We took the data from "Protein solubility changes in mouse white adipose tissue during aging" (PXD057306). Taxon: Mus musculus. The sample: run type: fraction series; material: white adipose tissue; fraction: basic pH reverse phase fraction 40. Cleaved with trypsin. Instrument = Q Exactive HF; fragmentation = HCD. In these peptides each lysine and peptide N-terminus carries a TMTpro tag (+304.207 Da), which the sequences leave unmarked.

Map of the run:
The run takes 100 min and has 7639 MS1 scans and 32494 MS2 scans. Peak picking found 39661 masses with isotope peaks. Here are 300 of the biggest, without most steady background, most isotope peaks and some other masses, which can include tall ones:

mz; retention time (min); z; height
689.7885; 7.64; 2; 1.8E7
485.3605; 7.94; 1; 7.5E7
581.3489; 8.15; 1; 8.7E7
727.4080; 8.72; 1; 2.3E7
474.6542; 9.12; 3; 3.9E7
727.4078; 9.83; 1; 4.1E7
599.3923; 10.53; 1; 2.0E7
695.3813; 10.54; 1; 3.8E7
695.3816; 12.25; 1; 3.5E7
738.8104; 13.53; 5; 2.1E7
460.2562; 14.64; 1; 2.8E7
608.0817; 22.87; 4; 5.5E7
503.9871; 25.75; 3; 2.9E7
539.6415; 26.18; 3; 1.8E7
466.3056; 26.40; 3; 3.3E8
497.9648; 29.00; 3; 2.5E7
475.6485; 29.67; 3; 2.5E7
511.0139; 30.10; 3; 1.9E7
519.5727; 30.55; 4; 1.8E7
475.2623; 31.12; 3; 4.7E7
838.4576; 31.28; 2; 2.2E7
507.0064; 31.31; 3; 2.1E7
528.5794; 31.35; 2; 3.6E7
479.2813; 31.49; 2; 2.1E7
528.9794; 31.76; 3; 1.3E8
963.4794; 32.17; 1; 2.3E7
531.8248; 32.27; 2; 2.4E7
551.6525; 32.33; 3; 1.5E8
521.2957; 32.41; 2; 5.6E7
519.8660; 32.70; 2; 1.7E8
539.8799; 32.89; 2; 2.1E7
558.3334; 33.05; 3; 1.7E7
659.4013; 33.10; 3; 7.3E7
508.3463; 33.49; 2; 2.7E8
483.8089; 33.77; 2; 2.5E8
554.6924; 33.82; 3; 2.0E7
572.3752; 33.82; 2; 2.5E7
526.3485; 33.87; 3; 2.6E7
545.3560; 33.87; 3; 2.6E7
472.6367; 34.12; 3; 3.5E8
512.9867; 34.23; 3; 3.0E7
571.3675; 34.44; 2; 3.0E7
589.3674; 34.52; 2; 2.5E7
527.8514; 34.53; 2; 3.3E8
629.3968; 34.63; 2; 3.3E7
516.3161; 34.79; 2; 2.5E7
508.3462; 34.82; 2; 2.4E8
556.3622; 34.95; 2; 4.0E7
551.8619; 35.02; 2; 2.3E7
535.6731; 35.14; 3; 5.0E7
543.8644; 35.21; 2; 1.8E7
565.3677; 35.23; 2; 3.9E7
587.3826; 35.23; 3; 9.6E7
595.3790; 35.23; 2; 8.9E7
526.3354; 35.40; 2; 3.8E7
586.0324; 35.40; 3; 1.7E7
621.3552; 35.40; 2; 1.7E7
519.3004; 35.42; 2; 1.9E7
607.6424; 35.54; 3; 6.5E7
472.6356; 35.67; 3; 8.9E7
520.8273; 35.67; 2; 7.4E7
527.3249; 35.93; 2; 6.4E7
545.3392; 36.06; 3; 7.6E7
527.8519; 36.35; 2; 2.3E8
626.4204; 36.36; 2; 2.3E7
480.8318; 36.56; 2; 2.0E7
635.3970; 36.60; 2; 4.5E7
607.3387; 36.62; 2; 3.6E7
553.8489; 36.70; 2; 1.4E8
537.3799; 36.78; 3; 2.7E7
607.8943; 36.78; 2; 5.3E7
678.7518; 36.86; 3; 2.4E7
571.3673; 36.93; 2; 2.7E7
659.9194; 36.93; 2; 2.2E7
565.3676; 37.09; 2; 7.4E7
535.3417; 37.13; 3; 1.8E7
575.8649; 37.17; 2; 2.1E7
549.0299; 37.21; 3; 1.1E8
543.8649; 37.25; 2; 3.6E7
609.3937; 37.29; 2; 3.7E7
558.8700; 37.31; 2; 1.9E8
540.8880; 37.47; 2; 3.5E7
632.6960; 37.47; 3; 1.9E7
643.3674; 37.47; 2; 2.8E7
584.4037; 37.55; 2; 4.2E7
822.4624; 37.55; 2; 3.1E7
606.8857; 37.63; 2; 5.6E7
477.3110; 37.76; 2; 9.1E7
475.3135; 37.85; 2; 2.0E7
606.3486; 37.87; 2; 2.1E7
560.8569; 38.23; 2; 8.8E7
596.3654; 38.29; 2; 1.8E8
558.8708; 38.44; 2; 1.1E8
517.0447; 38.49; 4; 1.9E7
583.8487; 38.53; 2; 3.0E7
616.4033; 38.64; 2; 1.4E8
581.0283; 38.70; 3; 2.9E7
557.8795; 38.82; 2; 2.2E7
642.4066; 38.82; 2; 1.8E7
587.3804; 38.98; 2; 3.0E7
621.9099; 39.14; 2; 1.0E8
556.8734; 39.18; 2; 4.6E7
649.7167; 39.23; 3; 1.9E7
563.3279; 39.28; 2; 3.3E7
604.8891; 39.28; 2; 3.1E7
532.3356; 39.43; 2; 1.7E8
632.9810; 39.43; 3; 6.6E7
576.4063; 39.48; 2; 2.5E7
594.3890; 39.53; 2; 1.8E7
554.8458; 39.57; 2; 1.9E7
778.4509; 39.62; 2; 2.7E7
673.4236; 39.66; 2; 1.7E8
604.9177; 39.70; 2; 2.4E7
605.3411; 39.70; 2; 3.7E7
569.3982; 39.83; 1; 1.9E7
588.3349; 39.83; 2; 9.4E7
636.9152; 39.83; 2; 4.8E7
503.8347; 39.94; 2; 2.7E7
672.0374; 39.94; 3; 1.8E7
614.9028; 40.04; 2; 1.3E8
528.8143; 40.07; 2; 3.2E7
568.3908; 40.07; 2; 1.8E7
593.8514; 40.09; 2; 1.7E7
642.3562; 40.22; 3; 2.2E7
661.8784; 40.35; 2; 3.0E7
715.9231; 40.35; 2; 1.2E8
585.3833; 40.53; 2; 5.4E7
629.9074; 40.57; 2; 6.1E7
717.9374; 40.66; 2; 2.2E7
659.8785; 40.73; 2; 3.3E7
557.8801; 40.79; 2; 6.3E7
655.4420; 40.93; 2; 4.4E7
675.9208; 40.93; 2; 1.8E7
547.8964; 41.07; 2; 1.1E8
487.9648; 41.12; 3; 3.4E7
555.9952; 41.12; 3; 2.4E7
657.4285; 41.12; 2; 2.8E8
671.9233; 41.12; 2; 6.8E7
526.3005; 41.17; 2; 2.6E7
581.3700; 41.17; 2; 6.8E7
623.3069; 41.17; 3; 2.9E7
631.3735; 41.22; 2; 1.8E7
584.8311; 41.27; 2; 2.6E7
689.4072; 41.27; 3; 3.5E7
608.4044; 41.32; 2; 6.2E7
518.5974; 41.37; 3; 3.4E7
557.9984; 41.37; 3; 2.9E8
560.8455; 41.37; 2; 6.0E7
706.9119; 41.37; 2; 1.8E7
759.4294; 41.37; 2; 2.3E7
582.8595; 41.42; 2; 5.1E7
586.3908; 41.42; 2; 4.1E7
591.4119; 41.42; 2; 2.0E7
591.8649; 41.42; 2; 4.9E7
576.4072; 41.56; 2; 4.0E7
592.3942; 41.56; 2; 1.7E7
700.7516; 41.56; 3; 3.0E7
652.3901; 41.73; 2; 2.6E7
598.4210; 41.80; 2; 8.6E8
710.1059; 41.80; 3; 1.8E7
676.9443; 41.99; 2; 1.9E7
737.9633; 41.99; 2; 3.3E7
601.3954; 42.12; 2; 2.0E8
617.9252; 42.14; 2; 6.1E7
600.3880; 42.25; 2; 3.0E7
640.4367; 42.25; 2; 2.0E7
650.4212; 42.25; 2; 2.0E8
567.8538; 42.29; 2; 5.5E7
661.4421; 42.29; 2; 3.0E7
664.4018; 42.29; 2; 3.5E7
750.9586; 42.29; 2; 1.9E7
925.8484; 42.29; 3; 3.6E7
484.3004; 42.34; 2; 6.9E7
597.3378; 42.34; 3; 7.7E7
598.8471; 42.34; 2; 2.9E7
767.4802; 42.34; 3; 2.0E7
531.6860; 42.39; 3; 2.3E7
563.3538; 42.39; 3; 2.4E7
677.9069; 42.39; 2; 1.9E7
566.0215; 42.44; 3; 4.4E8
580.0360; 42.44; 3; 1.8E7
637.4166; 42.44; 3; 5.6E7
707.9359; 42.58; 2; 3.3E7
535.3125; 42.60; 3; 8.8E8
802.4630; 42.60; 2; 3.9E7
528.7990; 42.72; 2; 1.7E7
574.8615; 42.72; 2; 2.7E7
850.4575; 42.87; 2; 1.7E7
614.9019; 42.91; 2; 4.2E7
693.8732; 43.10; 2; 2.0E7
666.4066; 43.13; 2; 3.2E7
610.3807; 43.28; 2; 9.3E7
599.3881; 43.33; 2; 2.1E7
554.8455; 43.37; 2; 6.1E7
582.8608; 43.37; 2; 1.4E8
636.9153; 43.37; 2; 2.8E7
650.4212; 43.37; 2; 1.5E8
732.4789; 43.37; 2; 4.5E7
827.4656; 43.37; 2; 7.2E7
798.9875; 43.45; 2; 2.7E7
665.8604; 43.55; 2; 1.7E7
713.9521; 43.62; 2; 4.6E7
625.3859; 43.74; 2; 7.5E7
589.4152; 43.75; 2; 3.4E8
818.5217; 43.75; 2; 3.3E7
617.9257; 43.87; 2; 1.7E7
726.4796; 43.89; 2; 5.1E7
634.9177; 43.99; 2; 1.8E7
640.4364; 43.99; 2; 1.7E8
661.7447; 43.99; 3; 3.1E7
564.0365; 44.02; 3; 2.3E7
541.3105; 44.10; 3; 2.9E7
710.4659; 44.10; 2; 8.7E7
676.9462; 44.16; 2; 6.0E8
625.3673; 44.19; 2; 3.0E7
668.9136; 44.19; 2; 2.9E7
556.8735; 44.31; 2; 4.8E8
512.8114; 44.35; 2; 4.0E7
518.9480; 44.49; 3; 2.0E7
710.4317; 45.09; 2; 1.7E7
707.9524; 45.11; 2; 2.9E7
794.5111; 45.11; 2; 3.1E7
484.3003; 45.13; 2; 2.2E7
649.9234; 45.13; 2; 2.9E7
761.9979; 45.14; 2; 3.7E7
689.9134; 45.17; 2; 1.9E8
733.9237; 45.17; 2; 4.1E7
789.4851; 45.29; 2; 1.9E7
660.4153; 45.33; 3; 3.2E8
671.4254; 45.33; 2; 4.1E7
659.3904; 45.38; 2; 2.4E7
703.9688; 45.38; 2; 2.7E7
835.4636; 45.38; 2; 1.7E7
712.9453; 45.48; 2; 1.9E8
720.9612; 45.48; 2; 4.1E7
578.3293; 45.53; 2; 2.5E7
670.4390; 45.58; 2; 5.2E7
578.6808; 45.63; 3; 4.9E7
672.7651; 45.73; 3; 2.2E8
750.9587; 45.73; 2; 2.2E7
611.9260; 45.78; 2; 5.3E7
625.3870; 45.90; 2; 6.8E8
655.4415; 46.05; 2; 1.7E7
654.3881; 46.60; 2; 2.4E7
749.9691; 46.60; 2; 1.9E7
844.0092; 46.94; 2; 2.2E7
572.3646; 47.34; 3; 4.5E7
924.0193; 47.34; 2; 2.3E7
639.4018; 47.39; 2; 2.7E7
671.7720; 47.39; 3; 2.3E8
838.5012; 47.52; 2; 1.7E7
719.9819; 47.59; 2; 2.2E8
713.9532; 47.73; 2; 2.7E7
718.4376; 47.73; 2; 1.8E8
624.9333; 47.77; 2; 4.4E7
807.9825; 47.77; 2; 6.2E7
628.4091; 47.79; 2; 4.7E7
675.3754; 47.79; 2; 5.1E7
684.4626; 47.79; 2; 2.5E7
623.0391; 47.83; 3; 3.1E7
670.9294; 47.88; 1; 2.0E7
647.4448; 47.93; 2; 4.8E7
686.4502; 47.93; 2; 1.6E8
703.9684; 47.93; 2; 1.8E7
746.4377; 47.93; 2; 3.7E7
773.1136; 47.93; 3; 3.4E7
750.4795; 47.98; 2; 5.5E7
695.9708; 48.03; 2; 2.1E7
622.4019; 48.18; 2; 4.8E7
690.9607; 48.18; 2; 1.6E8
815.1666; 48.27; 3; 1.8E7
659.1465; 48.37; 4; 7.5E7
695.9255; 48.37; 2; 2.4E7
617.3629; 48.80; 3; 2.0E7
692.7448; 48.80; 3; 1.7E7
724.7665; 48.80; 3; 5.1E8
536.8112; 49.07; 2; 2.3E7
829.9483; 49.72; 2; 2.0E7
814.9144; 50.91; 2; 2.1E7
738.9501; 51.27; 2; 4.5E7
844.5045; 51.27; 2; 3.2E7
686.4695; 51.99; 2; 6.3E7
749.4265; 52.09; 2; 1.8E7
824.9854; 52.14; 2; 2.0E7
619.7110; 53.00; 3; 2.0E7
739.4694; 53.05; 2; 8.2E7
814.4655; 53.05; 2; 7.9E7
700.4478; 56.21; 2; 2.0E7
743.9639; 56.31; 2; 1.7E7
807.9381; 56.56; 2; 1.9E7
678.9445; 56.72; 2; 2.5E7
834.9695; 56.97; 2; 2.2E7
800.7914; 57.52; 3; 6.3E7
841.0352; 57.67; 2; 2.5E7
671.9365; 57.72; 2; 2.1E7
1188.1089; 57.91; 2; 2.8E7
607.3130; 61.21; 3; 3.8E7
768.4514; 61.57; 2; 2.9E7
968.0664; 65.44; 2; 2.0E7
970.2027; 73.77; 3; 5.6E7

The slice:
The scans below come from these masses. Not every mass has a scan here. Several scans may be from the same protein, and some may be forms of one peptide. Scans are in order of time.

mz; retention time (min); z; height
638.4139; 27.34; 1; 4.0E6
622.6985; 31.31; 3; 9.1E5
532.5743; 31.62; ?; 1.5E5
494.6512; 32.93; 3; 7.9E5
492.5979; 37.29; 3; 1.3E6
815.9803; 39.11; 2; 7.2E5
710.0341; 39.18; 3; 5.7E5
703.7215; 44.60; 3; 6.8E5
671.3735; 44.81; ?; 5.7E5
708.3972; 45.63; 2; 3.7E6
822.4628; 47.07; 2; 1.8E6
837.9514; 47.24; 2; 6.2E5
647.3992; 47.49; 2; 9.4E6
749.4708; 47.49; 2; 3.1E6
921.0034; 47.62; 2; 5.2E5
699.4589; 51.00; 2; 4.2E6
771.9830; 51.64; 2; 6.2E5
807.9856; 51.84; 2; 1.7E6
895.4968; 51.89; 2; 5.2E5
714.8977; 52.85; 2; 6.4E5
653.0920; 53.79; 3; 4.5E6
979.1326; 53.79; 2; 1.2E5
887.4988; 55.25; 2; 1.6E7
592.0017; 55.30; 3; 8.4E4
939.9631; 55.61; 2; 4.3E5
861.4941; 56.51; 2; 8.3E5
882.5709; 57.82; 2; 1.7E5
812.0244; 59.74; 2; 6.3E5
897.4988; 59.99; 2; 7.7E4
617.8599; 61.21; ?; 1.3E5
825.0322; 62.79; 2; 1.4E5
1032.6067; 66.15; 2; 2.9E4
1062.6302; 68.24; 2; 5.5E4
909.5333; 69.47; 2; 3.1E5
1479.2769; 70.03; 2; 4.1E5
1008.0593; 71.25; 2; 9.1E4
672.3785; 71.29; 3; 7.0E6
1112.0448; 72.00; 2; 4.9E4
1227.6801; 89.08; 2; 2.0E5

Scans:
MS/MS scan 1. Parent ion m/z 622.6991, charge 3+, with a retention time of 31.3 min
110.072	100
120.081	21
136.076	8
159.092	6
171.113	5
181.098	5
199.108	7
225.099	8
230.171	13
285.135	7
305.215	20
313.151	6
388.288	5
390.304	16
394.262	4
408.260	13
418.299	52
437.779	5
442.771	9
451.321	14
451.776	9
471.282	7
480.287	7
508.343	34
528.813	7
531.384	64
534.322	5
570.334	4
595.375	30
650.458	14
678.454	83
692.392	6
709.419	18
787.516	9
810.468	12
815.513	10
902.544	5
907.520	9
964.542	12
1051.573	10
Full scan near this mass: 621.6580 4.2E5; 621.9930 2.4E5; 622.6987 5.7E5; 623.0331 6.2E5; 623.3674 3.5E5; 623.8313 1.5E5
Putative IDs:
1. IIFHSGPTNSGK | firm
Protein: ATP-dependent RNA helicase SUPV3L1, mitochondrial (Supv3l1, Q80YD1)
Peaks accounted for: 451.321 y1; 508.343 y2; 595.375 y3; 709.419 y4; 810.468 y5; 907.520 y6; 964.542 y7; 1051.573 y8; 418.299 b1; 531.384 b2; 678.454 b3; 815.513 b4; 408.260 b4++; 902.544 b5; 451.776 b5++; 480.287 b6++; 528.813 b7++; 692.392 y4-NH3; 442.771 b5-H2O++; 471.282 b6-H2O++; 570.334 b8-H2O++; 390.304 a1; 650.458 a3; 787.516 a4; 171.113 internal PT-CO; 181.098 internal PT-H2O; 199.108 internal PT; 225.099 internal HS; 285.135 internal FH; 313.151 internal PTN; 110.072 Imm-H; 120.081 Imm-F; 305.215 tag ion

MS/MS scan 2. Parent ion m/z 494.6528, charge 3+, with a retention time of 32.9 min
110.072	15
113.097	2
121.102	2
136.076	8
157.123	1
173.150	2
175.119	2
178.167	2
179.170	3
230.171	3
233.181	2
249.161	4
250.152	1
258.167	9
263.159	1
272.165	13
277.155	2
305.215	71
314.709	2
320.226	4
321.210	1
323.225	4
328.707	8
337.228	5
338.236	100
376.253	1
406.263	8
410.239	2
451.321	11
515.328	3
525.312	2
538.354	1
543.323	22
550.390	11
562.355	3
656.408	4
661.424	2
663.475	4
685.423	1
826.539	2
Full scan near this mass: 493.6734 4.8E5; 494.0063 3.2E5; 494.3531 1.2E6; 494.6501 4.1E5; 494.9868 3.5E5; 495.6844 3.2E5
Putative IDs:
1. THLYIVK | firm
Protein: Schlafen family member 5 (Slfn5, Q8CBA2)
Peaks accounted for: 451.321 y1; 550.390 y2; 663.475 y3; 826.539 y4; 406.263 b1; 543.323 b2; 272.165 b2++; 656.408 b3; 328.707 b3++; 410.239 b4++; 525.312 b2-H2O; 263.159 b2-H2O++; 515.328 a2; 110.072 Imm-H; 136.076 Imm-Y; 305.215 tag ion

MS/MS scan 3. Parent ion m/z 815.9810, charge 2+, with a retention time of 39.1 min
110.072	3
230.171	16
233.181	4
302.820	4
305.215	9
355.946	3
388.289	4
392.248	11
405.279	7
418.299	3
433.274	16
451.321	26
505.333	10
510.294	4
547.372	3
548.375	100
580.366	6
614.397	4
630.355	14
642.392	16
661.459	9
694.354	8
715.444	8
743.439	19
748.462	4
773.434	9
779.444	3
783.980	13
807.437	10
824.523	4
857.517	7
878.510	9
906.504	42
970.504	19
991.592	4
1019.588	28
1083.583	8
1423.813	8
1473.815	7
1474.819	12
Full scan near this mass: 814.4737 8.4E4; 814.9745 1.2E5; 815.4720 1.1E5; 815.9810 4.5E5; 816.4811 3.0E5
Putative IDs:
1. QM(+15.99)NLYIPK | firm
Protein: Corticosteroid-binding globulin (Serpina6, Q06770)
Peaks accounted for: 451.321 y1; 548.375 y2; 661.459 y3; 824.523 y4; 433.274 b1; 694.354 b3; 807.437 b4; 970.504 b5; 1083.583 b6; 630.355 b3-CH4SO; 743.439 b4-CH4SO; 906.504 b5-CH4SO; 1019.588 b6-CH4SO; 405.279 a1; 779.444 a4; 783.980 precursor-CH4SO++; 305.215 tag ion

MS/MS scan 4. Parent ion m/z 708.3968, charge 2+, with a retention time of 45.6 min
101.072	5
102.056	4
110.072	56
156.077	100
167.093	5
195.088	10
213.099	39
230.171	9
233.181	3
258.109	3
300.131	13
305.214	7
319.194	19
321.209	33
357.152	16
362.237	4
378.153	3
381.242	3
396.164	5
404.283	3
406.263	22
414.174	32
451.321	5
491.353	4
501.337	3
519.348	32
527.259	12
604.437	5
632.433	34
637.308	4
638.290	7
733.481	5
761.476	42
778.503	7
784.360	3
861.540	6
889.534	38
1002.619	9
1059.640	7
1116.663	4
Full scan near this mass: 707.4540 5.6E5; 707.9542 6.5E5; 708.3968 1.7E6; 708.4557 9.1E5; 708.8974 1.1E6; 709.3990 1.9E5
Putative IDs:
1. TLLEQLGGSGH | firm
Protein: NLR family member X1 (Nlrx1, Q3TL44)
Peaks accounted for: 156.077 y1; 213.099 y2; 300.131 y3; 357.152 y4; 414.174 y5; 527.259 y6; 784.360 y8; 406.263 b1; 519.348 b2; 632.433 b3; 761.476 b4; 889.534 b5; 1002.619 b6; 1059.640 b7; 1116.663 b8; 195.088 y2-H2O; 396.164 y5-H2O; 637.308 y7-H2O; 638.290 y7-NH3; 501.337 b2-H2O; 491.353 a2; 604.437 a3; 733.481 a4; 861.540 a5; 258.109 internal EQ; 101.072 Imm-Q; 102.056 Imm-E; 110.072 Imm-H; 305.214 tag ion

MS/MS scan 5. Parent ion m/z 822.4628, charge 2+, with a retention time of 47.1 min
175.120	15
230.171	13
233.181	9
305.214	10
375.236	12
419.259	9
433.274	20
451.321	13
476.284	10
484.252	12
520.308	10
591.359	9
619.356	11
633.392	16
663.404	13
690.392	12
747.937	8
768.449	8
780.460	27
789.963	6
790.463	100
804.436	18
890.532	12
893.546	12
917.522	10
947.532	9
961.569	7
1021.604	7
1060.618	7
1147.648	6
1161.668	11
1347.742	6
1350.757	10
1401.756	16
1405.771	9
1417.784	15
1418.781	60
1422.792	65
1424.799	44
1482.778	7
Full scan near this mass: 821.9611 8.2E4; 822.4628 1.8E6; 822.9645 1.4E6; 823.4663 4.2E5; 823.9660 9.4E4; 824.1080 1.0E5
Putative IDs:
1. NTLFLQM(+15.99)TSLR | good
Protein: Ighg protein (Ighg, Q91Z05)
Peaks accounted for: 175.120 y1; 375.236 y3; 476.284 y4; 419.259 b1; 520.308 b2; 633.392 b3; 780.460 b4; 893.546 b5; 1021.604 b6; 947.532 y8-CH4SO; 1060.618 y9-CH4SO; 1161.668 y10-CH4SO; 790.463 precursor-CH4SO++; 305.214 tag ion

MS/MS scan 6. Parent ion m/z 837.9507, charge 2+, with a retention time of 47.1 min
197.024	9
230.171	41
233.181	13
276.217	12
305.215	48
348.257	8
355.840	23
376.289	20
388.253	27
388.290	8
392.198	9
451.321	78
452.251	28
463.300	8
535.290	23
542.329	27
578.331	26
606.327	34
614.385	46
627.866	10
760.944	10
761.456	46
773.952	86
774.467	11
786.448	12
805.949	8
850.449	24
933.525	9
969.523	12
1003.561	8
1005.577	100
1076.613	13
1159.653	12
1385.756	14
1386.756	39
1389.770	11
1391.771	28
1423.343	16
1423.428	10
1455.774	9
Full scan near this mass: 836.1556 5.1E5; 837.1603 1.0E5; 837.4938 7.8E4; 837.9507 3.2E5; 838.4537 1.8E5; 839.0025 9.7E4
Putative IDs:
1. M(+15.99)M(+15.99)APFFYK | firm
Protein: Plasma protease C1 inhibitor (Serping1, P97290)
Peaks accounted for: 451.321 y1; 614.385 y2; 761.456 y3; 1005.577 y5; 1076.613 y6; 452.251 b1; 1159.653 y7-CH4SO; 535.290 b2-CH4SO; 606.327 b3-CH4SO; 850.449 b5-CH4SO; 805.949 precursor-CH4SO++; 392.198 internal PFF; 305.215 tag ion

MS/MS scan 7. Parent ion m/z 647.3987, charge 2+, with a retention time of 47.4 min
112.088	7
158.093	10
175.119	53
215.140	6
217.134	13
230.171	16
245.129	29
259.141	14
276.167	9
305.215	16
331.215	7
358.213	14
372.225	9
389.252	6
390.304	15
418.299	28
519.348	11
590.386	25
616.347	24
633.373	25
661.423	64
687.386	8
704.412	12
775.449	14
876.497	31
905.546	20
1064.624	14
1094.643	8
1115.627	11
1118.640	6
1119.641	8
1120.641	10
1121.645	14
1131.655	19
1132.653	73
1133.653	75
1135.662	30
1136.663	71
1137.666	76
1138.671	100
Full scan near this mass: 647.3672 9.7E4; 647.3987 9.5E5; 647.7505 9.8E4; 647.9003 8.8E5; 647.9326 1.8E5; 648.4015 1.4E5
Putative IDs:
1. LTAAPFITR | firm
Protein: Prostacyclin synthase (Ptgis, O35074)
Peaks accounted for: 175.119 y1; 276.167 y2; 389.252 y3; 633.373 y5; 704.412 y6; 775.449 y7; 876.497 y8; 418.299 b1; 519.348 b2; 590.386 b3; 661.423 b4; 905.546 b6; 158.093 y1-NH3; 259.141 y2-NH3; 372.225 y3-NH3; 616.347 y5-NH3; 687.386 y6-NH3; 390.304 a1; 358.213 internal PFI; 112.088 Imm-R-NH3; 305.215 tag ion

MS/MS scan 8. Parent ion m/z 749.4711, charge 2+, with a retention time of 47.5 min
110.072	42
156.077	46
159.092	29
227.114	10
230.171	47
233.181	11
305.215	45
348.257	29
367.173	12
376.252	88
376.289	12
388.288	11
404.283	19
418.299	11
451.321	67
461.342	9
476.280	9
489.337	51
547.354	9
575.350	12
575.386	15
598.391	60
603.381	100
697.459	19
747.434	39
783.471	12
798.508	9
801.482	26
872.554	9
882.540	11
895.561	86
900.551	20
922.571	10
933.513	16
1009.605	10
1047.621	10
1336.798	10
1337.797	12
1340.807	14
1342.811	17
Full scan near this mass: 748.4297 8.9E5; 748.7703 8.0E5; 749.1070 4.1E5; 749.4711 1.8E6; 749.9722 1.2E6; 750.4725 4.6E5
Putative IDs:
1. ALNPTVFK | firm
Protein: Plasma protease C1 inhibitor (Serping1, P97290)
Peaks accounted for: 451.321 y1; 598.391 y2; 697.459 y3; 798.508 y4; 895.561 y5; 1009.605 y6; 376.252 b1; 489.337 b2; 603.381 b3; 801.482 b5; 900.551 b6; 1047.621 b7; 783.471 b5-H2O; 882.540 b6-H2O; 348.257 a1; 461.342 a2; 575.386 a3; 872.554 a6; 305.215 tag ion

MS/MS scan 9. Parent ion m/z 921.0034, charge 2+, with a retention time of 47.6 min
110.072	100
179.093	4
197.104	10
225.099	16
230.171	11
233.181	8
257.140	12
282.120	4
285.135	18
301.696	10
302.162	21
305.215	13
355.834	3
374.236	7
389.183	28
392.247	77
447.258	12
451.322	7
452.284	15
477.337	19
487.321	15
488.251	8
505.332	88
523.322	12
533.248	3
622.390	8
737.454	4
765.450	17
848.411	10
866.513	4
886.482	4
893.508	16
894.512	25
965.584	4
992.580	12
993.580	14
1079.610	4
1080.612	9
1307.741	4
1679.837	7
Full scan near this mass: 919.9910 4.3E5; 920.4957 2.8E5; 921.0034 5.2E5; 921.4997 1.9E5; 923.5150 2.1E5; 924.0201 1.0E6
Putative IDs:
1. FAVFGESSSSSK | good
Protein: Tubulin polymerization-promoting protein family member 2 (Tppp2, Q0P5Y3)
Peaks accounted for: 451.322 y1; 886.482 y6; 452.284 b1; 523.322 b2; 622.390 b3; 305.215 tag ion

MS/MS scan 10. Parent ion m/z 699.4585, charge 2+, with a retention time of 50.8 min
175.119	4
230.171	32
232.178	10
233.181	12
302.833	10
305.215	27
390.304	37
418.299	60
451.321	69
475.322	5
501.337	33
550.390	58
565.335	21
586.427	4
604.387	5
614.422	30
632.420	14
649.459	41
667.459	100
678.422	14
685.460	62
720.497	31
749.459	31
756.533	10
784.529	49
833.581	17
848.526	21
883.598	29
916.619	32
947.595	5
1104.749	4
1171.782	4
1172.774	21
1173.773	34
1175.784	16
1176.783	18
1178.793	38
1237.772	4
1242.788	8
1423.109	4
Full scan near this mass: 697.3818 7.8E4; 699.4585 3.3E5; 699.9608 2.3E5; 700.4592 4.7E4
Putative IDs:
1. LM(+15.99)LAVVK | firm
Protein: Annexin A6 (Anxa6, P14824)
Peaks accounted for: 451.321 y1; 550.390 y2; 649.459 y3; 720.497 y4; 833.581 y5; 418.299 b1; 565.335 b2; 678.422 b3; 749.459 b4; 848.526 b5; 947.595 b6; 916.619 y6-CH4SO; 501.337 b2-CH4SO; 614.422 b3-CH4SO; 685.460 b4-CH4SO; 784.529 b5-CH4SO; 883.598 b6-CH4SO; 390.304 a1; 667.459 precursor-CH4SO++; 305.215 tag ion

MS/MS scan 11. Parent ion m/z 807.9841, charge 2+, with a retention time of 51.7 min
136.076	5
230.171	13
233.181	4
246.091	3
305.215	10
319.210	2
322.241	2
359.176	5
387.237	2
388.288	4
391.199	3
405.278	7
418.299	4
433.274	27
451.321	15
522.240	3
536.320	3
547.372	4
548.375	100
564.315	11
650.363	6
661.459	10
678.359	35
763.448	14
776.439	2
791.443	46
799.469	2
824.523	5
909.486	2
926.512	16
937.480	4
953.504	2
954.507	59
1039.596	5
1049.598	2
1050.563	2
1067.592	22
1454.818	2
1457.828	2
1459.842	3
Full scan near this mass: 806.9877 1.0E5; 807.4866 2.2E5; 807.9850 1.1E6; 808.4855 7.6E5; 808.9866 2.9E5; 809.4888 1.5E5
Relative to scan 3, the neutral mass is about 15.99 Da lighter. The peaks in common include scan 3's b1, y1, y2, y3 and y4. Shifted by that mass: scan 3's b3 to 678.359, b4 to 791.443, b5 to 954.507, b6 to 1067.592.
Putative IDs:
1. QMNLYIPK | firm
Protein: Corticosteroid-binding globulin (Serpina6, Q06770)
Peaks accounted for: 451.321 y1; 548.375 y2; 661.459 y3; 824.523 y4; 433.274 b1; 564.315 b2; 678.359 b3; 791.443 b4; 954.507 b5; 1067.592 b6; 937.480 b5-NH3; 1050.563 b6-NH3; 405.278 a1; 536.320 a2; 650.363 a3; 763.448 a4; 926.512 a5; 1039.596 a6; 799.469 precursor-NH3++; 246.091 internal MN; 359.176 internal MNL; 391.199 internal NLY; 522.240 internal MNLY; 136.076 Imm-Y; 305.215 tag ion

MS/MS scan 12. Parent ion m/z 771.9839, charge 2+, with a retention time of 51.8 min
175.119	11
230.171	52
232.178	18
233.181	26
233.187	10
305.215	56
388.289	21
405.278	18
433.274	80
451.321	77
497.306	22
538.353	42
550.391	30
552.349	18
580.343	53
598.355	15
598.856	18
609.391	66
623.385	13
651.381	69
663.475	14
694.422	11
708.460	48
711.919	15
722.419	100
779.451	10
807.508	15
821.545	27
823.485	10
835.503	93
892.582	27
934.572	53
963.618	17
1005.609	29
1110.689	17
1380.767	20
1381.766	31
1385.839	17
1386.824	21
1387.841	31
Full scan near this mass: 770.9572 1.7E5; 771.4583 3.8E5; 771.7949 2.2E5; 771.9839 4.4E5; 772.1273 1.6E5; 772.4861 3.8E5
Putative IDs:
1. QFAALVASK | firm
Protein: 26S proteasome non-ATPase regulatory subunit 1 (Psmd1, Q3TXS7)
Peaks accounted for: 451.321 y1; 538.353 y2; 609.391 y3; 708.460 y4; 821.545 y5; 892.582 y6; 963.618 y7; 1110.689 y8; 433.274 b1; 580.343 b2; 651.381 b3; 722.419 b4; 835.503 b5; 934.572 b6; 1005.609 b7; 405.278 a1; 552.349 a2; 623.385 a3; 694.422 a4; 807.508 a5; 305.215 tag ion

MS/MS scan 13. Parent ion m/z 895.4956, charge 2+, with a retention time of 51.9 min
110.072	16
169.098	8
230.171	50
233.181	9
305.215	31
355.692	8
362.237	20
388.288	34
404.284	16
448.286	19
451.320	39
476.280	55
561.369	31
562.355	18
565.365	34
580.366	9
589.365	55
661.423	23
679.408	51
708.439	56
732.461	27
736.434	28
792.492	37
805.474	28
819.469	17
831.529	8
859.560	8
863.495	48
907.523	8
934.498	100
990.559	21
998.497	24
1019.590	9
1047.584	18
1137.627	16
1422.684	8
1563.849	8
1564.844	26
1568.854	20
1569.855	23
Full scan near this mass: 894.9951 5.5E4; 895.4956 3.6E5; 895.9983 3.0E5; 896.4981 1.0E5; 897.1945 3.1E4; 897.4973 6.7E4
Putative IDs:
1. GNLFM(+15.99)DINNK | firm
Protein: Kininogen-1 (Kng1, O08677)
Peaks accounted for: 451.320 y1; 565.365 y2; 679.408 y3; 792.492 y4; 907.523 y5; 362.237 b1; 476.280 b2; 589.365 b3; 736.434 b4; 998.497 b6; 990.559 y6-CH4SO; 1137.627 y7-CH4SO; 819.469 b5-CH4SO; 934.498 b6-CH4SO; 1047.584 b7-CH4SO; 448.286 a2; 561.369 a3; 708.439 a4; 863.495 precursor-CH4SO++; 305.215 tag ion

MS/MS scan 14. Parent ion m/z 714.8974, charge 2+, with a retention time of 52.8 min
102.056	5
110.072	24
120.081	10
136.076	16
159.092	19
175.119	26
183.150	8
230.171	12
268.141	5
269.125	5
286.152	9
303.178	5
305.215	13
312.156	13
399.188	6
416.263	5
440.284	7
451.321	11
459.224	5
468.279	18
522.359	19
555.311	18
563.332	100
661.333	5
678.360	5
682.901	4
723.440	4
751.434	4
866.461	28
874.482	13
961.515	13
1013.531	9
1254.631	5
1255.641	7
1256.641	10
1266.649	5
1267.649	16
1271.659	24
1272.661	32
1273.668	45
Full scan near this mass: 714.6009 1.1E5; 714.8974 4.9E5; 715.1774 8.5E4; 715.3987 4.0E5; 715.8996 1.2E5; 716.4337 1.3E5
Putative IDs:
1. YSPVDFLQR | firm
Protein: Elongation factor-like GTPase 1 (Efl1, Q8C0D5)
Peaks accounted for: 175.119 y1; 303.178 y2; 416.263 y3; 563.332 y4; 678.360 y5; 874.482 y7; 961.515 y8; 468.279 b1; 555.311 b2; 751.434 b4; 866.461 b5; 1013.531 b6; 286.152 y2-NH3; 661.333 y5-NH3; 440.284 a1; 723.440 a4; 312.156 internal PVD; 399.188 internal SPVD; 459.224 internal PVDF; 120.081 Imm-F; 136.076 Imm-Y; 305.215 tag ion

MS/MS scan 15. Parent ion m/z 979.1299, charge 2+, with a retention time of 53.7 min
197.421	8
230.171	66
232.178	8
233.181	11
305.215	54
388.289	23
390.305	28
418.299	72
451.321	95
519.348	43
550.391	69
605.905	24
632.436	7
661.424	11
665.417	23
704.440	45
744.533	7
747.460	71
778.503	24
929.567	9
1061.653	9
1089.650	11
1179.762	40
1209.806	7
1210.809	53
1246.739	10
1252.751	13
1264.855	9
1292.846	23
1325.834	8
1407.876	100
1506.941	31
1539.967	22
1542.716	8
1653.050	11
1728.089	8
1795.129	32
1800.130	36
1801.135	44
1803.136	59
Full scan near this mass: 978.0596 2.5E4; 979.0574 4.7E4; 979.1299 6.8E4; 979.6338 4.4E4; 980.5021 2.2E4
Putative IDs:
1. LTLDKLDVK | firm
Protein: Phosphoglycerate kinase 1 (Pgk1, P09411)
Peaks accounted for: 451.321 y1; 550.391 y2; 665.417 y3; 778.503 y4; 1210.809 y5; 605.905 y5++; 1325.834 y6; 1539.967 y8; 418.299 b1; 519.348 b2; 632.436 b3; 747.460 b4; 1179.762 b5; 1292.846 b6; 1407.876 b7; 704.440 b7++; 1506.941 b8; 390.305 a1; 1264.855 a6; 661.424 internal LDK; 305.215 tag ion

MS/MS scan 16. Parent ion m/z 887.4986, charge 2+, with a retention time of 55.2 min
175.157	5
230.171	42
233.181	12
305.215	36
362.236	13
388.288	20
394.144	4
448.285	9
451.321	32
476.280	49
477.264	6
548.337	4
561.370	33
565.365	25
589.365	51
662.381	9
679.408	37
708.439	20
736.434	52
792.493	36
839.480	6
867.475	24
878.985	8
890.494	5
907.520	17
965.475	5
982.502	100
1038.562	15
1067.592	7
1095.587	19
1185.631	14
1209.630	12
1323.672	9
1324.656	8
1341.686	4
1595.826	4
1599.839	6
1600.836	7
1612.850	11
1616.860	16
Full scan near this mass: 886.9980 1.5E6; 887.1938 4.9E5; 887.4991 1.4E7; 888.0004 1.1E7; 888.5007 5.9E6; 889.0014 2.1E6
Against scan 13, the neutral mass is about 15.99 Da lighter. Recurring here: that scan's b2, b3, b4, y1, y2, y3, y4 and y5. Shifted by that mass: that scan's b6 to 982.502.
Putative IDs:
1. GNLFMDINNK | firm
Protein: Kininogen-1 (Kng1, O08677)
Peaks accounted for: 451.321 y1; 565.365 y2; 679.408 y3; 792.493 y4; 907.520 y5; 1038.562 y6; 1185.631 y7; 362.236 b1; 476.280 b2; 589.365 b3; 736.434 b4; 867.475 b5; 982.502 b6; 1095.587 b7; 1209.630 b8; 1323.672 b9; 548.337 y2-NH3; 662.381 y3-NH3; 890.494 y5-NH3; 965.475 b6-NH3; 448.285 a2; 561.370 a3; 708.439 a4; 839.480 a5; 1067.592 a7; 878.985 precursor-NH3++; 394.144 internal FMD; 305.215 tag ion

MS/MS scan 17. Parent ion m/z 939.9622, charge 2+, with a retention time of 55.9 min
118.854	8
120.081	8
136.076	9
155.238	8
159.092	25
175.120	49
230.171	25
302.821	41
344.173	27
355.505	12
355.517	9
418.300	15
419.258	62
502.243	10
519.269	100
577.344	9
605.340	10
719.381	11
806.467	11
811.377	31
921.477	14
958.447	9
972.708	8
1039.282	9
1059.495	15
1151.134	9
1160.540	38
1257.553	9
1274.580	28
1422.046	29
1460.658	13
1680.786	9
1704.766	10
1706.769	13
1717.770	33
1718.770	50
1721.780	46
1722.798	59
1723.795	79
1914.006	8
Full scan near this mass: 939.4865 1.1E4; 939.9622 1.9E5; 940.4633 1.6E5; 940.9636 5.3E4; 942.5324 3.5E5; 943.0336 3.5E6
Putative IDs:
1. NWNTTFYEGTWR | firm
Protein: Calpain-1 catalytic subunit (Capn1, O35350)
Peaks accounted for: 175.120 y1; 519.269 y4; 811.377 y6; 958.447 y7; 1059.495 y8; 1160.540 y9; 1274.580 y10; 1460.658 y11; 419.258 b1; 605.340 b2; 719.381 b3; 921.477 b5; 344.173 y2-NH3; 502.243 y4-NH3; 1257.553 y10-NH3; 577.344 a2; 120.081 Imm-F; 136.076 Imm-Y; 159.092 Imm-W

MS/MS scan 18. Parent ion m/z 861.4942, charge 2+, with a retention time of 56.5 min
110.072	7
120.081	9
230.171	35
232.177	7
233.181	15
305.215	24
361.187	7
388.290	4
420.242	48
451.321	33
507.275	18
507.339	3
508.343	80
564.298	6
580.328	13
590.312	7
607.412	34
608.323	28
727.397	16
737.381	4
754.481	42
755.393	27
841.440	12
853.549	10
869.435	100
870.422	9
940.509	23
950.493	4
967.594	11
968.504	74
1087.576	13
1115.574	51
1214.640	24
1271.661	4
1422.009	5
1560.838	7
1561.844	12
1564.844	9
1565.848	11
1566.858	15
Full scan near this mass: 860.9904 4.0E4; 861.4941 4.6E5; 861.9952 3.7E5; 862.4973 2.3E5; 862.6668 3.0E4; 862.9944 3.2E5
Putative IDs:
1. DSTFNVFVGK | firm
Protein: Peptidyl-prolyl cis-trans isomerase FKBP9 (Fkbp9, Q9Z247)
Peaks accounted for: 451.321 y1; 508.343 y2; 607.412 y3; 754.481 y4; 853.549 y5; 967.594 y6; 420.242 b1; 507.275 b2; 608.323 b3; 755.393 b4; 869.435 b5; 968.504 b6; 1115.574 b7; 1214.640 b8; 1271.661 b9; 590.312 b3-H2O; 737.381 b4-H2O; 950.493 b6-H2O; 580.328 a3; 727.397 a4; 841.440 a5; 940.509 a6; 1087.576 a7; 361.187 internal FNV; 120.081 Imm-F; 305.215 tag ion

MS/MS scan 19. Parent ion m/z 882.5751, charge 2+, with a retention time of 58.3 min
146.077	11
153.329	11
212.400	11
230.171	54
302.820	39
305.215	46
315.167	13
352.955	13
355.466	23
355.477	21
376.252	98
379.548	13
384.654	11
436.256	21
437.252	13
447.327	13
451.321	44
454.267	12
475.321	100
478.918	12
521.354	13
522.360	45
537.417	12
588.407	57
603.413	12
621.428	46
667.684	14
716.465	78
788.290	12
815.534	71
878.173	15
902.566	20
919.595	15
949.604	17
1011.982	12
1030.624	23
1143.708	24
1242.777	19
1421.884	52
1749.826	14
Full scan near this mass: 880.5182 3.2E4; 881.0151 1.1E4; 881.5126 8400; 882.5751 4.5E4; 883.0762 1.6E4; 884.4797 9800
Putative IDs:
1. AVIQVSQIVAK | good
Protein: L-xylulose reductase (Dcxr, Q91X52)
Peaks accounted for: 451.321 y1; 522.360 y2; 621.428 y3; 949.604 y6; 376.252 b1; 475.321 b2; 588.407 b3; 716.465 b4; 815.534 b5; 902.566 b6; 1030.624 b7; 1143.708 b8; 1242.777 b9; 603.413 y3-H2O; 447.327 a2; 315.167 internal QVS; 305.215 tag ion

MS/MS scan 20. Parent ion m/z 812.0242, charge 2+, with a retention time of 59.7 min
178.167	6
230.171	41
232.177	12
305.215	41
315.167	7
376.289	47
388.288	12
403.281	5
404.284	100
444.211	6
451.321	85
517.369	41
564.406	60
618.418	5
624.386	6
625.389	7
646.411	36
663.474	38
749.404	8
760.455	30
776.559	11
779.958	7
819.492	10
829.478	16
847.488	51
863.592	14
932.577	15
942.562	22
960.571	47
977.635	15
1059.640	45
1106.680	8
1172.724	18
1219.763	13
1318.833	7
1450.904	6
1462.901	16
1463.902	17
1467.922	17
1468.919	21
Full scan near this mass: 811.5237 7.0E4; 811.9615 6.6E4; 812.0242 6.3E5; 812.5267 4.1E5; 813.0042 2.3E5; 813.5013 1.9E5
Putative IDs:
1. VLENSLVLK | firm
Protein: Major urinary protein 11 (Mup11, P04938) (or a close relative)
Peaks accounted for: 451.321 y1; 564.406 y2; 663.474 y3; 776.559 y4; 863.592 y5; 977.635 y6; 1106.680 y7; 1219.763 y8; 404.284 b1; 517.369 b2; 646.411 b3; 760.455 b4; 847.488 b5; 960.571 b6; 1059.640 b7; 1172.724 b8; 829.478 b5-H2O; 942.562 b6-H2O; 376.289 a1; 618.418 a3; 819.492 a5; 932.577 a6; 315.167 internal NSL; 444.211 internal LENS; 305.215 tag ion

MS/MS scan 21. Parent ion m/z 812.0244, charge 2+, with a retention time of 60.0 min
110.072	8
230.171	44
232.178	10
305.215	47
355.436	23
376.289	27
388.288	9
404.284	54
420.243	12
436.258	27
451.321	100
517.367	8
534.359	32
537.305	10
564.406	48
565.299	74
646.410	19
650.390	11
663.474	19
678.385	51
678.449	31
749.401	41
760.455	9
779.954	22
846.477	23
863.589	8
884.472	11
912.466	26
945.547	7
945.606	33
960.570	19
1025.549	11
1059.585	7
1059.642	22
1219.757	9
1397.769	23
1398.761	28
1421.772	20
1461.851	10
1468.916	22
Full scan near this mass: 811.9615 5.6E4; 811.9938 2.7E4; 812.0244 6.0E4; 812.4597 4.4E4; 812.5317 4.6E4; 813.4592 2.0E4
Same precursor as scan 20 and at about the same time. Shared peaks include that scan's b4, b6, b7, y1, y2, y3, y5 and y8.
Putative IDs:
1. VLENSLVLK | firm
Protein: Major urinary protein 11 (Mup11, P04938) (or a close relative)
Peaks accounted for: 451.321 y1; 564.406 y2; 663.474 y3; 863.589 y5; 1219.757 y8; 404.284 b1; 517.367 b2; 646.410 b3; 760.455 b4; 960.570 b6; 1059.642 b7; 376.289 a1; 305.215 tag ion
Further peaks fit a co-eluting peptide: MELPAVNLK/2 at m/z 812.00, with 565.299 b2; 678.385 b3; 678.449 y3; 846.477 b5; 945.547 b6; 945.606 y6; 1059.585 b7

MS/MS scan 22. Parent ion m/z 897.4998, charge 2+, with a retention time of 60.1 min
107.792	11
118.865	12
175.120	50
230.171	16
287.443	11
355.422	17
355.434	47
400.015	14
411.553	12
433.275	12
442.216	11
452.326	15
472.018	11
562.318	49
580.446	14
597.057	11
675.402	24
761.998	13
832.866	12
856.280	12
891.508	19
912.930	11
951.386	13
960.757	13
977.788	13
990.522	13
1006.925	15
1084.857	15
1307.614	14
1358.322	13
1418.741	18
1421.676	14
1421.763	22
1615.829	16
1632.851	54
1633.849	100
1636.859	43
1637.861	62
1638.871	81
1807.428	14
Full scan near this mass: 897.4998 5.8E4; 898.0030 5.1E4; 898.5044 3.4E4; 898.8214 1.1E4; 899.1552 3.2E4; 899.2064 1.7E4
Putative IDs:
1. AGELNNSFQQLLR | firm
Protein: Nesprin-2 (Syne2, Q6ZWQ0)
Peaks accounted for: 175.120 y1; 891.508 y7; 1418.741 y12; 433.275 b2; 562.318 b3; 675.402 b4; 990.522 b7

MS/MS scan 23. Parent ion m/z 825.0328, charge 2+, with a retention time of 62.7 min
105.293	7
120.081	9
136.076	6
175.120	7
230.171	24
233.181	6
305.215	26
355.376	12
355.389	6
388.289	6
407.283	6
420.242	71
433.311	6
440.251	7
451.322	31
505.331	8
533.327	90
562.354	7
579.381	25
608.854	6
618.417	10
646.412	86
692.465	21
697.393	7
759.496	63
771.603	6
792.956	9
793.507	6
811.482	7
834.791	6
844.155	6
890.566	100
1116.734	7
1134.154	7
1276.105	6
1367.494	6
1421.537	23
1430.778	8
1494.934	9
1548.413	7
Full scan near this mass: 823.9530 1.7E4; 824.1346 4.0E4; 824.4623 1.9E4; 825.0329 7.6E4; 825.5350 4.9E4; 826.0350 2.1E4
Putative IDs:
1. DLILPTIQK | firm
Protein: Stalled ribosome sensor GCN1 (Gcn1, E9PVA8)
Peaks accounted for: 451.322 y1; 579.381 y2; 692.465 y3; 793.507 y4; 890.566 y5; 1116.734 y7; 420.242 b1; 533.327 b2; 646.412 b3; 759.496 b4; 433.311 y1-H2O; 562.354 y2-NH3; 505.331 a2; 618.417 a3; 440.251 internal PTIQ; 305.215 tag ion

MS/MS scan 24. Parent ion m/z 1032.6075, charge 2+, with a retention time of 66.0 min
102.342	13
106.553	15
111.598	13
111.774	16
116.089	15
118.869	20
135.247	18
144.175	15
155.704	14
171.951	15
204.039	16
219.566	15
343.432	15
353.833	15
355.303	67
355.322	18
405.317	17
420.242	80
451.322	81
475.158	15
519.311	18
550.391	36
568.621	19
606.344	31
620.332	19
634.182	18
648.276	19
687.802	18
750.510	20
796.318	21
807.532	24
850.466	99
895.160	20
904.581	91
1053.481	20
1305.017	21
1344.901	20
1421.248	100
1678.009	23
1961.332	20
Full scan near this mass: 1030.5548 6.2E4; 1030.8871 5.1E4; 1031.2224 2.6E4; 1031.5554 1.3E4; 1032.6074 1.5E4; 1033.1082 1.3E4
Putative IDs:
1. DVSPFPVNPGSIVK | firm
Protein: Dedicator of cytokinesis protein 9 (Dock9, Q8BIK4)
Peaks accounted for: 451.322 y1; 550.391 y2; 750.510 y4; 807.532 y5; 904.581 y6; 420.242 b1; 519.311 b2; 606.344 b3; 850.466 b5

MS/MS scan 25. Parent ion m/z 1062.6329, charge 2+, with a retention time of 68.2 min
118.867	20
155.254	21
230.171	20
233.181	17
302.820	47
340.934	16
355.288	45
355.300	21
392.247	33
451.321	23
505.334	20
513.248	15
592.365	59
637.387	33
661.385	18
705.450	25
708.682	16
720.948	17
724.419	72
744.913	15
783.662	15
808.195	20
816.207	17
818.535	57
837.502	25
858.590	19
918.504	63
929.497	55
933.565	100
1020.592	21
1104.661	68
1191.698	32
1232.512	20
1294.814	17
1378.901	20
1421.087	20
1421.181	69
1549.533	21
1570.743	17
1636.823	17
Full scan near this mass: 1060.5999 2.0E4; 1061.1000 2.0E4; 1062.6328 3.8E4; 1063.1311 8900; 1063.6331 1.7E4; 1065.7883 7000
Putative IDs:
1. SISIIDSPGILSGEK | firm
Protein: EH domain-containing protein 4 (Ehd4, Q9EQP2)
Peaks accounted for: 451.321 y1; 637.387 y3; 724.419 y4; 837.502 y5; 1104.661 y8; 1191.698 y9; 392.247 b1; 505.334 b2; 592.365 b3; 705.450 b4; 818.535 b5; 933.565 b6; 1020.592 b7

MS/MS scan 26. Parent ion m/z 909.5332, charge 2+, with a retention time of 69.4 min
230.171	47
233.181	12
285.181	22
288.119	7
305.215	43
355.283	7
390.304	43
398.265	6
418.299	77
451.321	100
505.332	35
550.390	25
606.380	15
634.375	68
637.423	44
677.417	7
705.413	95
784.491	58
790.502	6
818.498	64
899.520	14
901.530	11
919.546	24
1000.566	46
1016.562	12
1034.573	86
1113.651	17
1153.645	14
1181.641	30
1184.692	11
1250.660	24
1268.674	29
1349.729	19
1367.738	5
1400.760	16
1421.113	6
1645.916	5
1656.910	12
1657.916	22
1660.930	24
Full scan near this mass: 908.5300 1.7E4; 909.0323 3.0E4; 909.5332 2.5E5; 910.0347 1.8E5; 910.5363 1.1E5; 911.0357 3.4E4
Putative IDs:
1. LSEALTDFSVK | firm
Protein: Plasma protease C1 inhibitor (Serping1, P97290)
Peaks accounted for: 451.321 y1; 550.390 y2; 637.423 y3; 784.491 y4; 899.520 y5; 1000.566 y6; 1113.651 y7; 1184.692 y8; 1400.760 y10; 418.299 b1; 505.332 b2; 634.375 b3; 705.413 b4; 818.498 b5; 919.546 b6; 1034.573 b7; 1181.641 b8; 1268.674 b9; 1367.738 b10; 901.530 b6-H2O; 1016.562 b7-H2O; 1250.660 b9-H2O; 1349.729 b10-H2O; 390.304 a1; 606.380 a3; 677.417 a4; 790.502 a5; 1153.645 a8; 288.119 internal SEA; 305.215 tag ion

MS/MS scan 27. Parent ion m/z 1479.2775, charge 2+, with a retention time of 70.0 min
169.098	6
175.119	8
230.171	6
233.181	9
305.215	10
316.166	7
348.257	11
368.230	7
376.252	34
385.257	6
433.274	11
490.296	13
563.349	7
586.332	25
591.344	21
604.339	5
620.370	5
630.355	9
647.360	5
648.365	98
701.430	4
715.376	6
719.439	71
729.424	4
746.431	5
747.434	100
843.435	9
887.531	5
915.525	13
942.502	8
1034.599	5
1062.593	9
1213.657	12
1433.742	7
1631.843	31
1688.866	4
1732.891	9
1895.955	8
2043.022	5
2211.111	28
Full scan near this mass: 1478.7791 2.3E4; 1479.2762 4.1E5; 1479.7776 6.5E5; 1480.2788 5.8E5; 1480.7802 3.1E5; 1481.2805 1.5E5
Putative IDs:
1. AGGTGVPAFYTPTGYGTLVQEGGSPIR | firm
Protein: Succinyl-CoA:3-ketoacid coenzyme A transferase 2A, mitochondrial (Oxct2a, Q9JJN4)
Peaks accounted for: 175.119 y1; 385.257 y3; 586.332 y6; 715.376 y7; 843.435 y8; 942.502 y9; 1213.657 y12; 1433.742 y14; 1631.843 y16; 1732.891 y17; 1895.955 y18; 2043.022 y19; 2211.111 y21; 376.252 b1; 433.274 b2; 490.296 b3; 591.344 b4; 648.365 b5; 747.434 b6; 915.525 b8; 1062.593 b9; 368.230 y3-NH3; 630.355 b5-H2O; 729.424 b6-H2O; 348.257 a1; 563.349 a4; 620.370 a5; 719.439 a6; 887.531 a8; 1034.599 a9; 169.098 internal PA; 316.166 internal PAF; 305.215 tag ion

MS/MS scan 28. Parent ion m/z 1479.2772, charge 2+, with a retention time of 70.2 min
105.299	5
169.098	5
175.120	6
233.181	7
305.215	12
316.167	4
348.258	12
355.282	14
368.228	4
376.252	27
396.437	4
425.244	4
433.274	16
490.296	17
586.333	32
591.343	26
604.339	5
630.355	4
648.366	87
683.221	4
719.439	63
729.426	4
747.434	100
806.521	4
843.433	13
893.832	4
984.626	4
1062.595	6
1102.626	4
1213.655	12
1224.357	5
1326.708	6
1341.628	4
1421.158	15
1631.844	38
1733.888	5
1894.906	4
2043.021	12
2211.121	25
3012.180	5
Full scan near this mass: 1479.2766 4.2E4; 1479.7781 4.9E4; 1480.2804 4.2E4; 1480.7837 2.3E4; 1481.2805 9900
Same precursor as scan 27 and at about the same time. Recurring here: that scan's b9, y1, y6, y8, y12, y16, y19 and y21.
Putative IDs:
1. AGGTGVPAFYTPTGYGTLVQEGGSPIR | firm
Protein: Succinyl-CoA:3-ketoacid coenzyme A transferase 2A, mitochondrial (Oxct2a, Q9JJN4)
Peaks accounted for: 175.120 y1; 586.333 y6; 843.433 y8; 1213.655 y12; 1631.844 y16; 2043.021 y19; 2211.121 y21; 376.252 b1; 433.274 b2; 490.296 b3; 591.343 b4; 648.366 b5; 747.434 b6; 1062.595 b9; 1326.708 b11; 368.228 y3-NH3; 630.355 b5-H2O; 729.426 b6-H2O; 348.258 a1; 719.439 a6; 169.098 internal PA; 316.167 internal PAF; 305.215 tag ion

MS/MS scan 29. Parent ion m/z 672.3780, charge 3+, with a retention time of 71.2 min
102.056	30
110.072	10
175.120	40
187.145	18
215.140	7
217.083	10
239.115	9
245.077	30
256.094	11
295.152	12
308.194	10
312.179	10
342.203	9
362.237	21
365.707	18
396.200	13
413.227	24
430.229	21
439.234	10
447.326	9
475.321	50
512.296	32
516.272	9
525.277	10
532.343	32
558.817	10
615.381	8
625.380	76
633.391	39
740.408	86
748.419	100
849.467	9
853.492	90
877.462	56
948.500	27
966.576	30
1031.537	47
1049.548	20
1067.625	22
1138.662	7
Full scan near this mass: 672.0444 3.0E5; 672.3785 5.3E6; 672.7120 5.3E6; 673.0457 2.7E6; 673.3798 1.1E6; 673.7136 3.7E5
Putative IDs:
1. GIGTDEATIIDIVTHR | firm
Protein: Annexin A6 (Anxa6, P14824)
Peaks accounted for: 175.120 y1; 312.179 y2; 413.227 y3; 512.296 y4; 625.380 y5; 740.408 y6; 853.492 y7; 966.576 y8; 1067.625 y9; 1138.662 y10; 362.237 b1; 475.321 b2; 532.343 b3; 633.391 b4; 748.419 b5; 877.462 b6; 948.500 b7; 1049.548 b8; 295.152 y2-NH3; 396.200 y3-NH3; 615.381 b4-H2O; 1031.537 b8-H2O; 447.326 a2; 849.467 a6; 187.145 internal TI-CO; 215.140 internal TI; 217.083 internal TD; 239.115 internal TH; 245.077 internal DE; 342.203 internal IID; 102.056 Imm-E; 110.072 Imm-H

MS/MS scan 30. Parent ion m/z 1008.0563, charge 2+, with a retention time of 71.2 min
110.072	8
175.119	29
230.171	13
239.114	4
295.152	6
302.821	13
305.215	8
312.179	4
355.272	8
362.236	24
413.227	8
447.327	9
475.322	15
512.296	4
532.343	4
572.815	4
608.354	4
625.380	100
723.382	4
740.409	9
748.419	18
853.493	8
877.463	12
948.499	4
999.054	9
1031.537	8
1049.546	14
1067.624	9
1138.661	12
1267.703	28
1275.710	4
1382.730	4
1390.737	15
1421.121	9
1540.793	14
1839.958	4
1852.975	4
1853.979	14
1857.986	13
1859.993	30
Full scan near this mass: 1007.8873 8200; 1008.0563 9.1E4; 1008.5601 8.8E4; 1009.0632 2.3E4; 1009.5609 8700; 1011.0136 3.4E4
Same neutral mass as scan 29, in a different charge state and at about the same time. The peaks in common include scan 29's y2, y3, y4, y5, y6, y7, y9 and y10.
Putative IDs:
1. GIGTDEATIIDIVTHR | good
Protein: Annexin A6 (Anxa6, P14824)
Peaks accounted for: 175.119 y1; 312.179 y2; 413.227 y3; 512.296 y4; 625.380 y5; 740.409 y6; 853.493 y7; 1067.624 y9; 1138.661 y10; 1267.703 y11; 1382.730 y12; 1540.793 y14; 362.236 b1; 475.322 b2; 532.343 b3; 748.419 b5; 877.463 b6; 948.499 b7; 1049.546 b8; 1275.710 b10; 1390.737 b11; 295.152 y2-NH3; 608.354 y5-NH3; 723.382 y6-NH3; 1031.537 b8-H2O; 447.327 a2; 999.054 precursor-H2O++; 239.114 internal TH; 110.072 Imm-H; 305.215 tag ion

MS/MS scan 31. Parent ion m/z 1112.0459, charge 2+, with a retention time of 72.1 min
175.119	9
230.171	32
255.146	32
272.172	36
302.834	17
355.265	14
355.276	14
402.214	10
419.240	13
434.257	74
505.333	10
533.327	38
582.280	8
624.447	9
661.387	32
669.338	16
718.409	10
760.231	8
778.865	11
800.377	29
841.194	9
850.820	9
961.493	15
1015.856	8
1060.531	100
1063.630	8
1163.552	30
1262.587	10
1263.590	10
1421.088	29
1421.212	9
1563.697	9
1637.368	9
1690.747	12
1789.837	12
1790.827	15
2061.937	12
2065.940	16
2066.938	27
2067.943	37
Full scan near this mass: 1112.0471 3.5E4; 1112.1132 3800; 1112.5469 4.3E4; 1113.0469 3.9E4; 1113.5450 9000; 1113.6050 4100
Putative IDs:
1. EVQGNESDLFMSYFPR | firm
Protein: Macrophage-capping protein (Capg, Q99LB4)
Peaks accounted for: 175.119 y1; 272.172 y2; 419.240 y3; 669.338 y5; 800.377 y6; 1060.531 y8; 1262.587 y10; 1690.747 y14; 1789.837 y15; 434.257 b1; 533.327 b2; 661.387 b3; 718.409 b4; 961.493 b6; 1163.552 b8; 255.146 y2-NH3; 402.214 y3-NH3; 505.333 a2; 1263.590 y10 13C; 1790.827 y15 13C

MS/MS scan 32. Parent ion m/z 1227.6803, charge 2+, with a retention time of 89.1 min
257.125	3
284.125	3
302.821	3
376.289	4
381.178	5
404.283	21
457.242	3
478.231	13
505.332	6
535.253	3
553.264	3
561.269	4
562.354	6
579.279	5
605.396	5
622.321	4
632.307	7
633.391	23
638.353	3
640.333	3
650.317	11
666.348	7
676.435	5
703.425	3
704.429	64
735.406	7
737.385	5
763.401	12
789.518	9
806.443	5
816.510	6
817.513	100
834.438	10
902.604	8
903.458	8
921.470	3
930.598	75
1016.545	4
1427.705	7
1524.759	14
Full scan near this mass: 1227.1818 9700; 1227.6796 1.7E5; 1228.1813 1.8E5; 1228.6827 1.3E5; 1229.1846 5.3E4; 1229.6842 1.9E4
Putative IDs:
1. VTGAALIPPPGETALASLGQASE | good
Protein: NADH dehydrogenase [ubiquinone] 1 alpha subcomplex assembly factor 3 (Ndufaf3, Q9JKL4)
Peaks accounted for: 1427.705 y15; 1524.759 y16; 404.283 b1; 505.332 b2; 562.354 b3; 633.391 b4; 704.429 b5; 817.513 b6; 930.598 b7; 376.289 a1; 605.396 a4; 676.435 a5; 789.518 a6; 902.604 a7; 257.125 internal GQA; 284.125 internal PGE; 381.178 internal PPGE; 478.231 internal PPPGE; 553.264 internal PPGETA; 579.279 internal PPPGET

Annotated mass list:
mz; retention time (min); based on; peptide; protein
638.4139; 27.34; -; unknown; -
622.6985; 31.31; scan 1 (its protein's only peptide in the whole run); IIFHSGPTNSGK; Supv3l1 (rests on one peptide)
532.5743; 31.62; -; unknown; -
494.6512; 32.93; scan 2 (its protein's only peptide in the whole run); THLYIVK; Slfn5 (rests on one peptide)
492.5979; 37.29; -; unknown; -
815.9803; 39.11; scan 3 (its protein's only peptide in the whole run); QM(+15.99)NLYIPK; Serpina6 (rests on one peptide)
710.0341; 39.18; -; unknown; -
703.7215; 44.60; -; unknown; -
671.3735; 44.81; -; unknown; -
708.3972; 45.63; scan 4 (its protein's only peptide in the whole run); TLLEQLGGSGH; Nlrx1 (rests on one peptide)
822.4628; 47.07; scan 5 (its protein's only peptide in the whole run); NTLFLQM(+15.99)TSLR; Ighg (rests on one peptide)
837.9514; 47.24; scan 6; M(+15.99)M(+15.99)APFFYK; Serping1
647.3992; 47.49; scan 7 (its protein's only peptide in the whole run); LTAAPFITR; Ptgis (rests on one peptide)
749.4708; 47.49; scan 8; ALNPTVFK; Serping1
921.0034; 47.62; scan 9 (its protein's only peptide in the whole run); FAVFGESSSSSK; Tppp2 (rests on one peptide)
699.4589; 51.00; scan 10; LM(+15.99)LAVVK; Anxa6
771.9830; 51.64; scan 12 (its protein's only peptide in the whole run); QFAALVASK; Psmd1 (rests on one peptide)
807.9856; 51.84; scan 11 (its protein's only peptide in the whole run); QMNLYIPK; Serpina6 (rests on one peptide)
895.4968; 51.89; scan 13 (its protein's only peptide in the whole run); GNLFM(+15.99)DINNK; Kng1 (rests on one peptide)
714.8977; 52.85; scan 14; YSPVDFLQR; Efl1
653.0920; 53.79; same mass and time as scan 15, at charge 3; LTLDKLDVK; Pgk1
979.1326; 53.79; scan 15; LTLDKLDVK; Pgk1
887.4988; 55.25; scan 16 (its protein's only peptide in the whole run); GNLFMDINNK; Kng1 (rests on one peptide)
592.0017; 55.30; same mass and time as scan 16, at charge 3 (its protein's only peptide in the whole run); GNLFMDINNK; Kng1 (rests on one peptide)
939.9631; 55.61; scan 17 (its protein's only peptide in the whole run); NWNTTFYEGTWR; Capn1 (rests on one peptide)
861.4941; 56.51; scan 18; DSTFNVFVGK; Fkbp9
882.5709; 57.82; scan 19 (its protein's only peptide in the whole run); AVIQVSQIVAK; Dcxr (rests on one peptide)
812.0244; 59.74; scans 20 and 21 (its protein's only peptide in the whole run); VLENSLVLK; Mup11 (or a close relative) (rests on one peptide)
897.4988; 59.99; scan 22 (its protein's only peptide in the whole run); AGELNNSFQQLLR; Syne2 (rests on one peptide)
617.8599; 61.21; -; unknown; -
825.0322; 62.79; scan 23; DLILPTIQK; Gcn1
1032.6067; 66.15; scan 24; DVSPFPVNPGSIVK; Dock9
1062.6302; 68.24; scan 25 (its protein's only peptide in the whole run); SISIIDSPGILSGEK; Ehd4 (rests on one peptide)
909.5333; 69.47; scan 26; LSEALTDFSVK; Serping1
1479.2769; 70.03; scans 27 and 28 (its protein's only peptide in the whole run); AGGTGVPAFYTPTGYGTLVQEGGSPIR; Oxct2a (rests on one peptide)
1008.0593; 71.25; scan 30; GIGTDEATIIDIVTHR; Anxa6
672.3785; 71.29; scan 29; GIGTDEATIIDIVTHR; Anxa6
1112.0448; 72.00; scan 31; EVQGNESDLFMSYFPR; Capg
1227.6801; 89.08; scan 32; VTGAALIPPPGETALASLGQASE; Ndufaf3

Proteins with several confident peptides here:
- Scans 6, 8 and 26: 3 peptides of Plasma protease C1 inhibitor (Serping1, P97290). These scans cover residues 147-157, 313-320 and 377-384 of its 504 residues.
- Scans 10, 29 and 30: 2 peptides of Annexin A6 (Anxa6, P14824). These scans cover residues 241-247 and 378-393 of its 673 residues.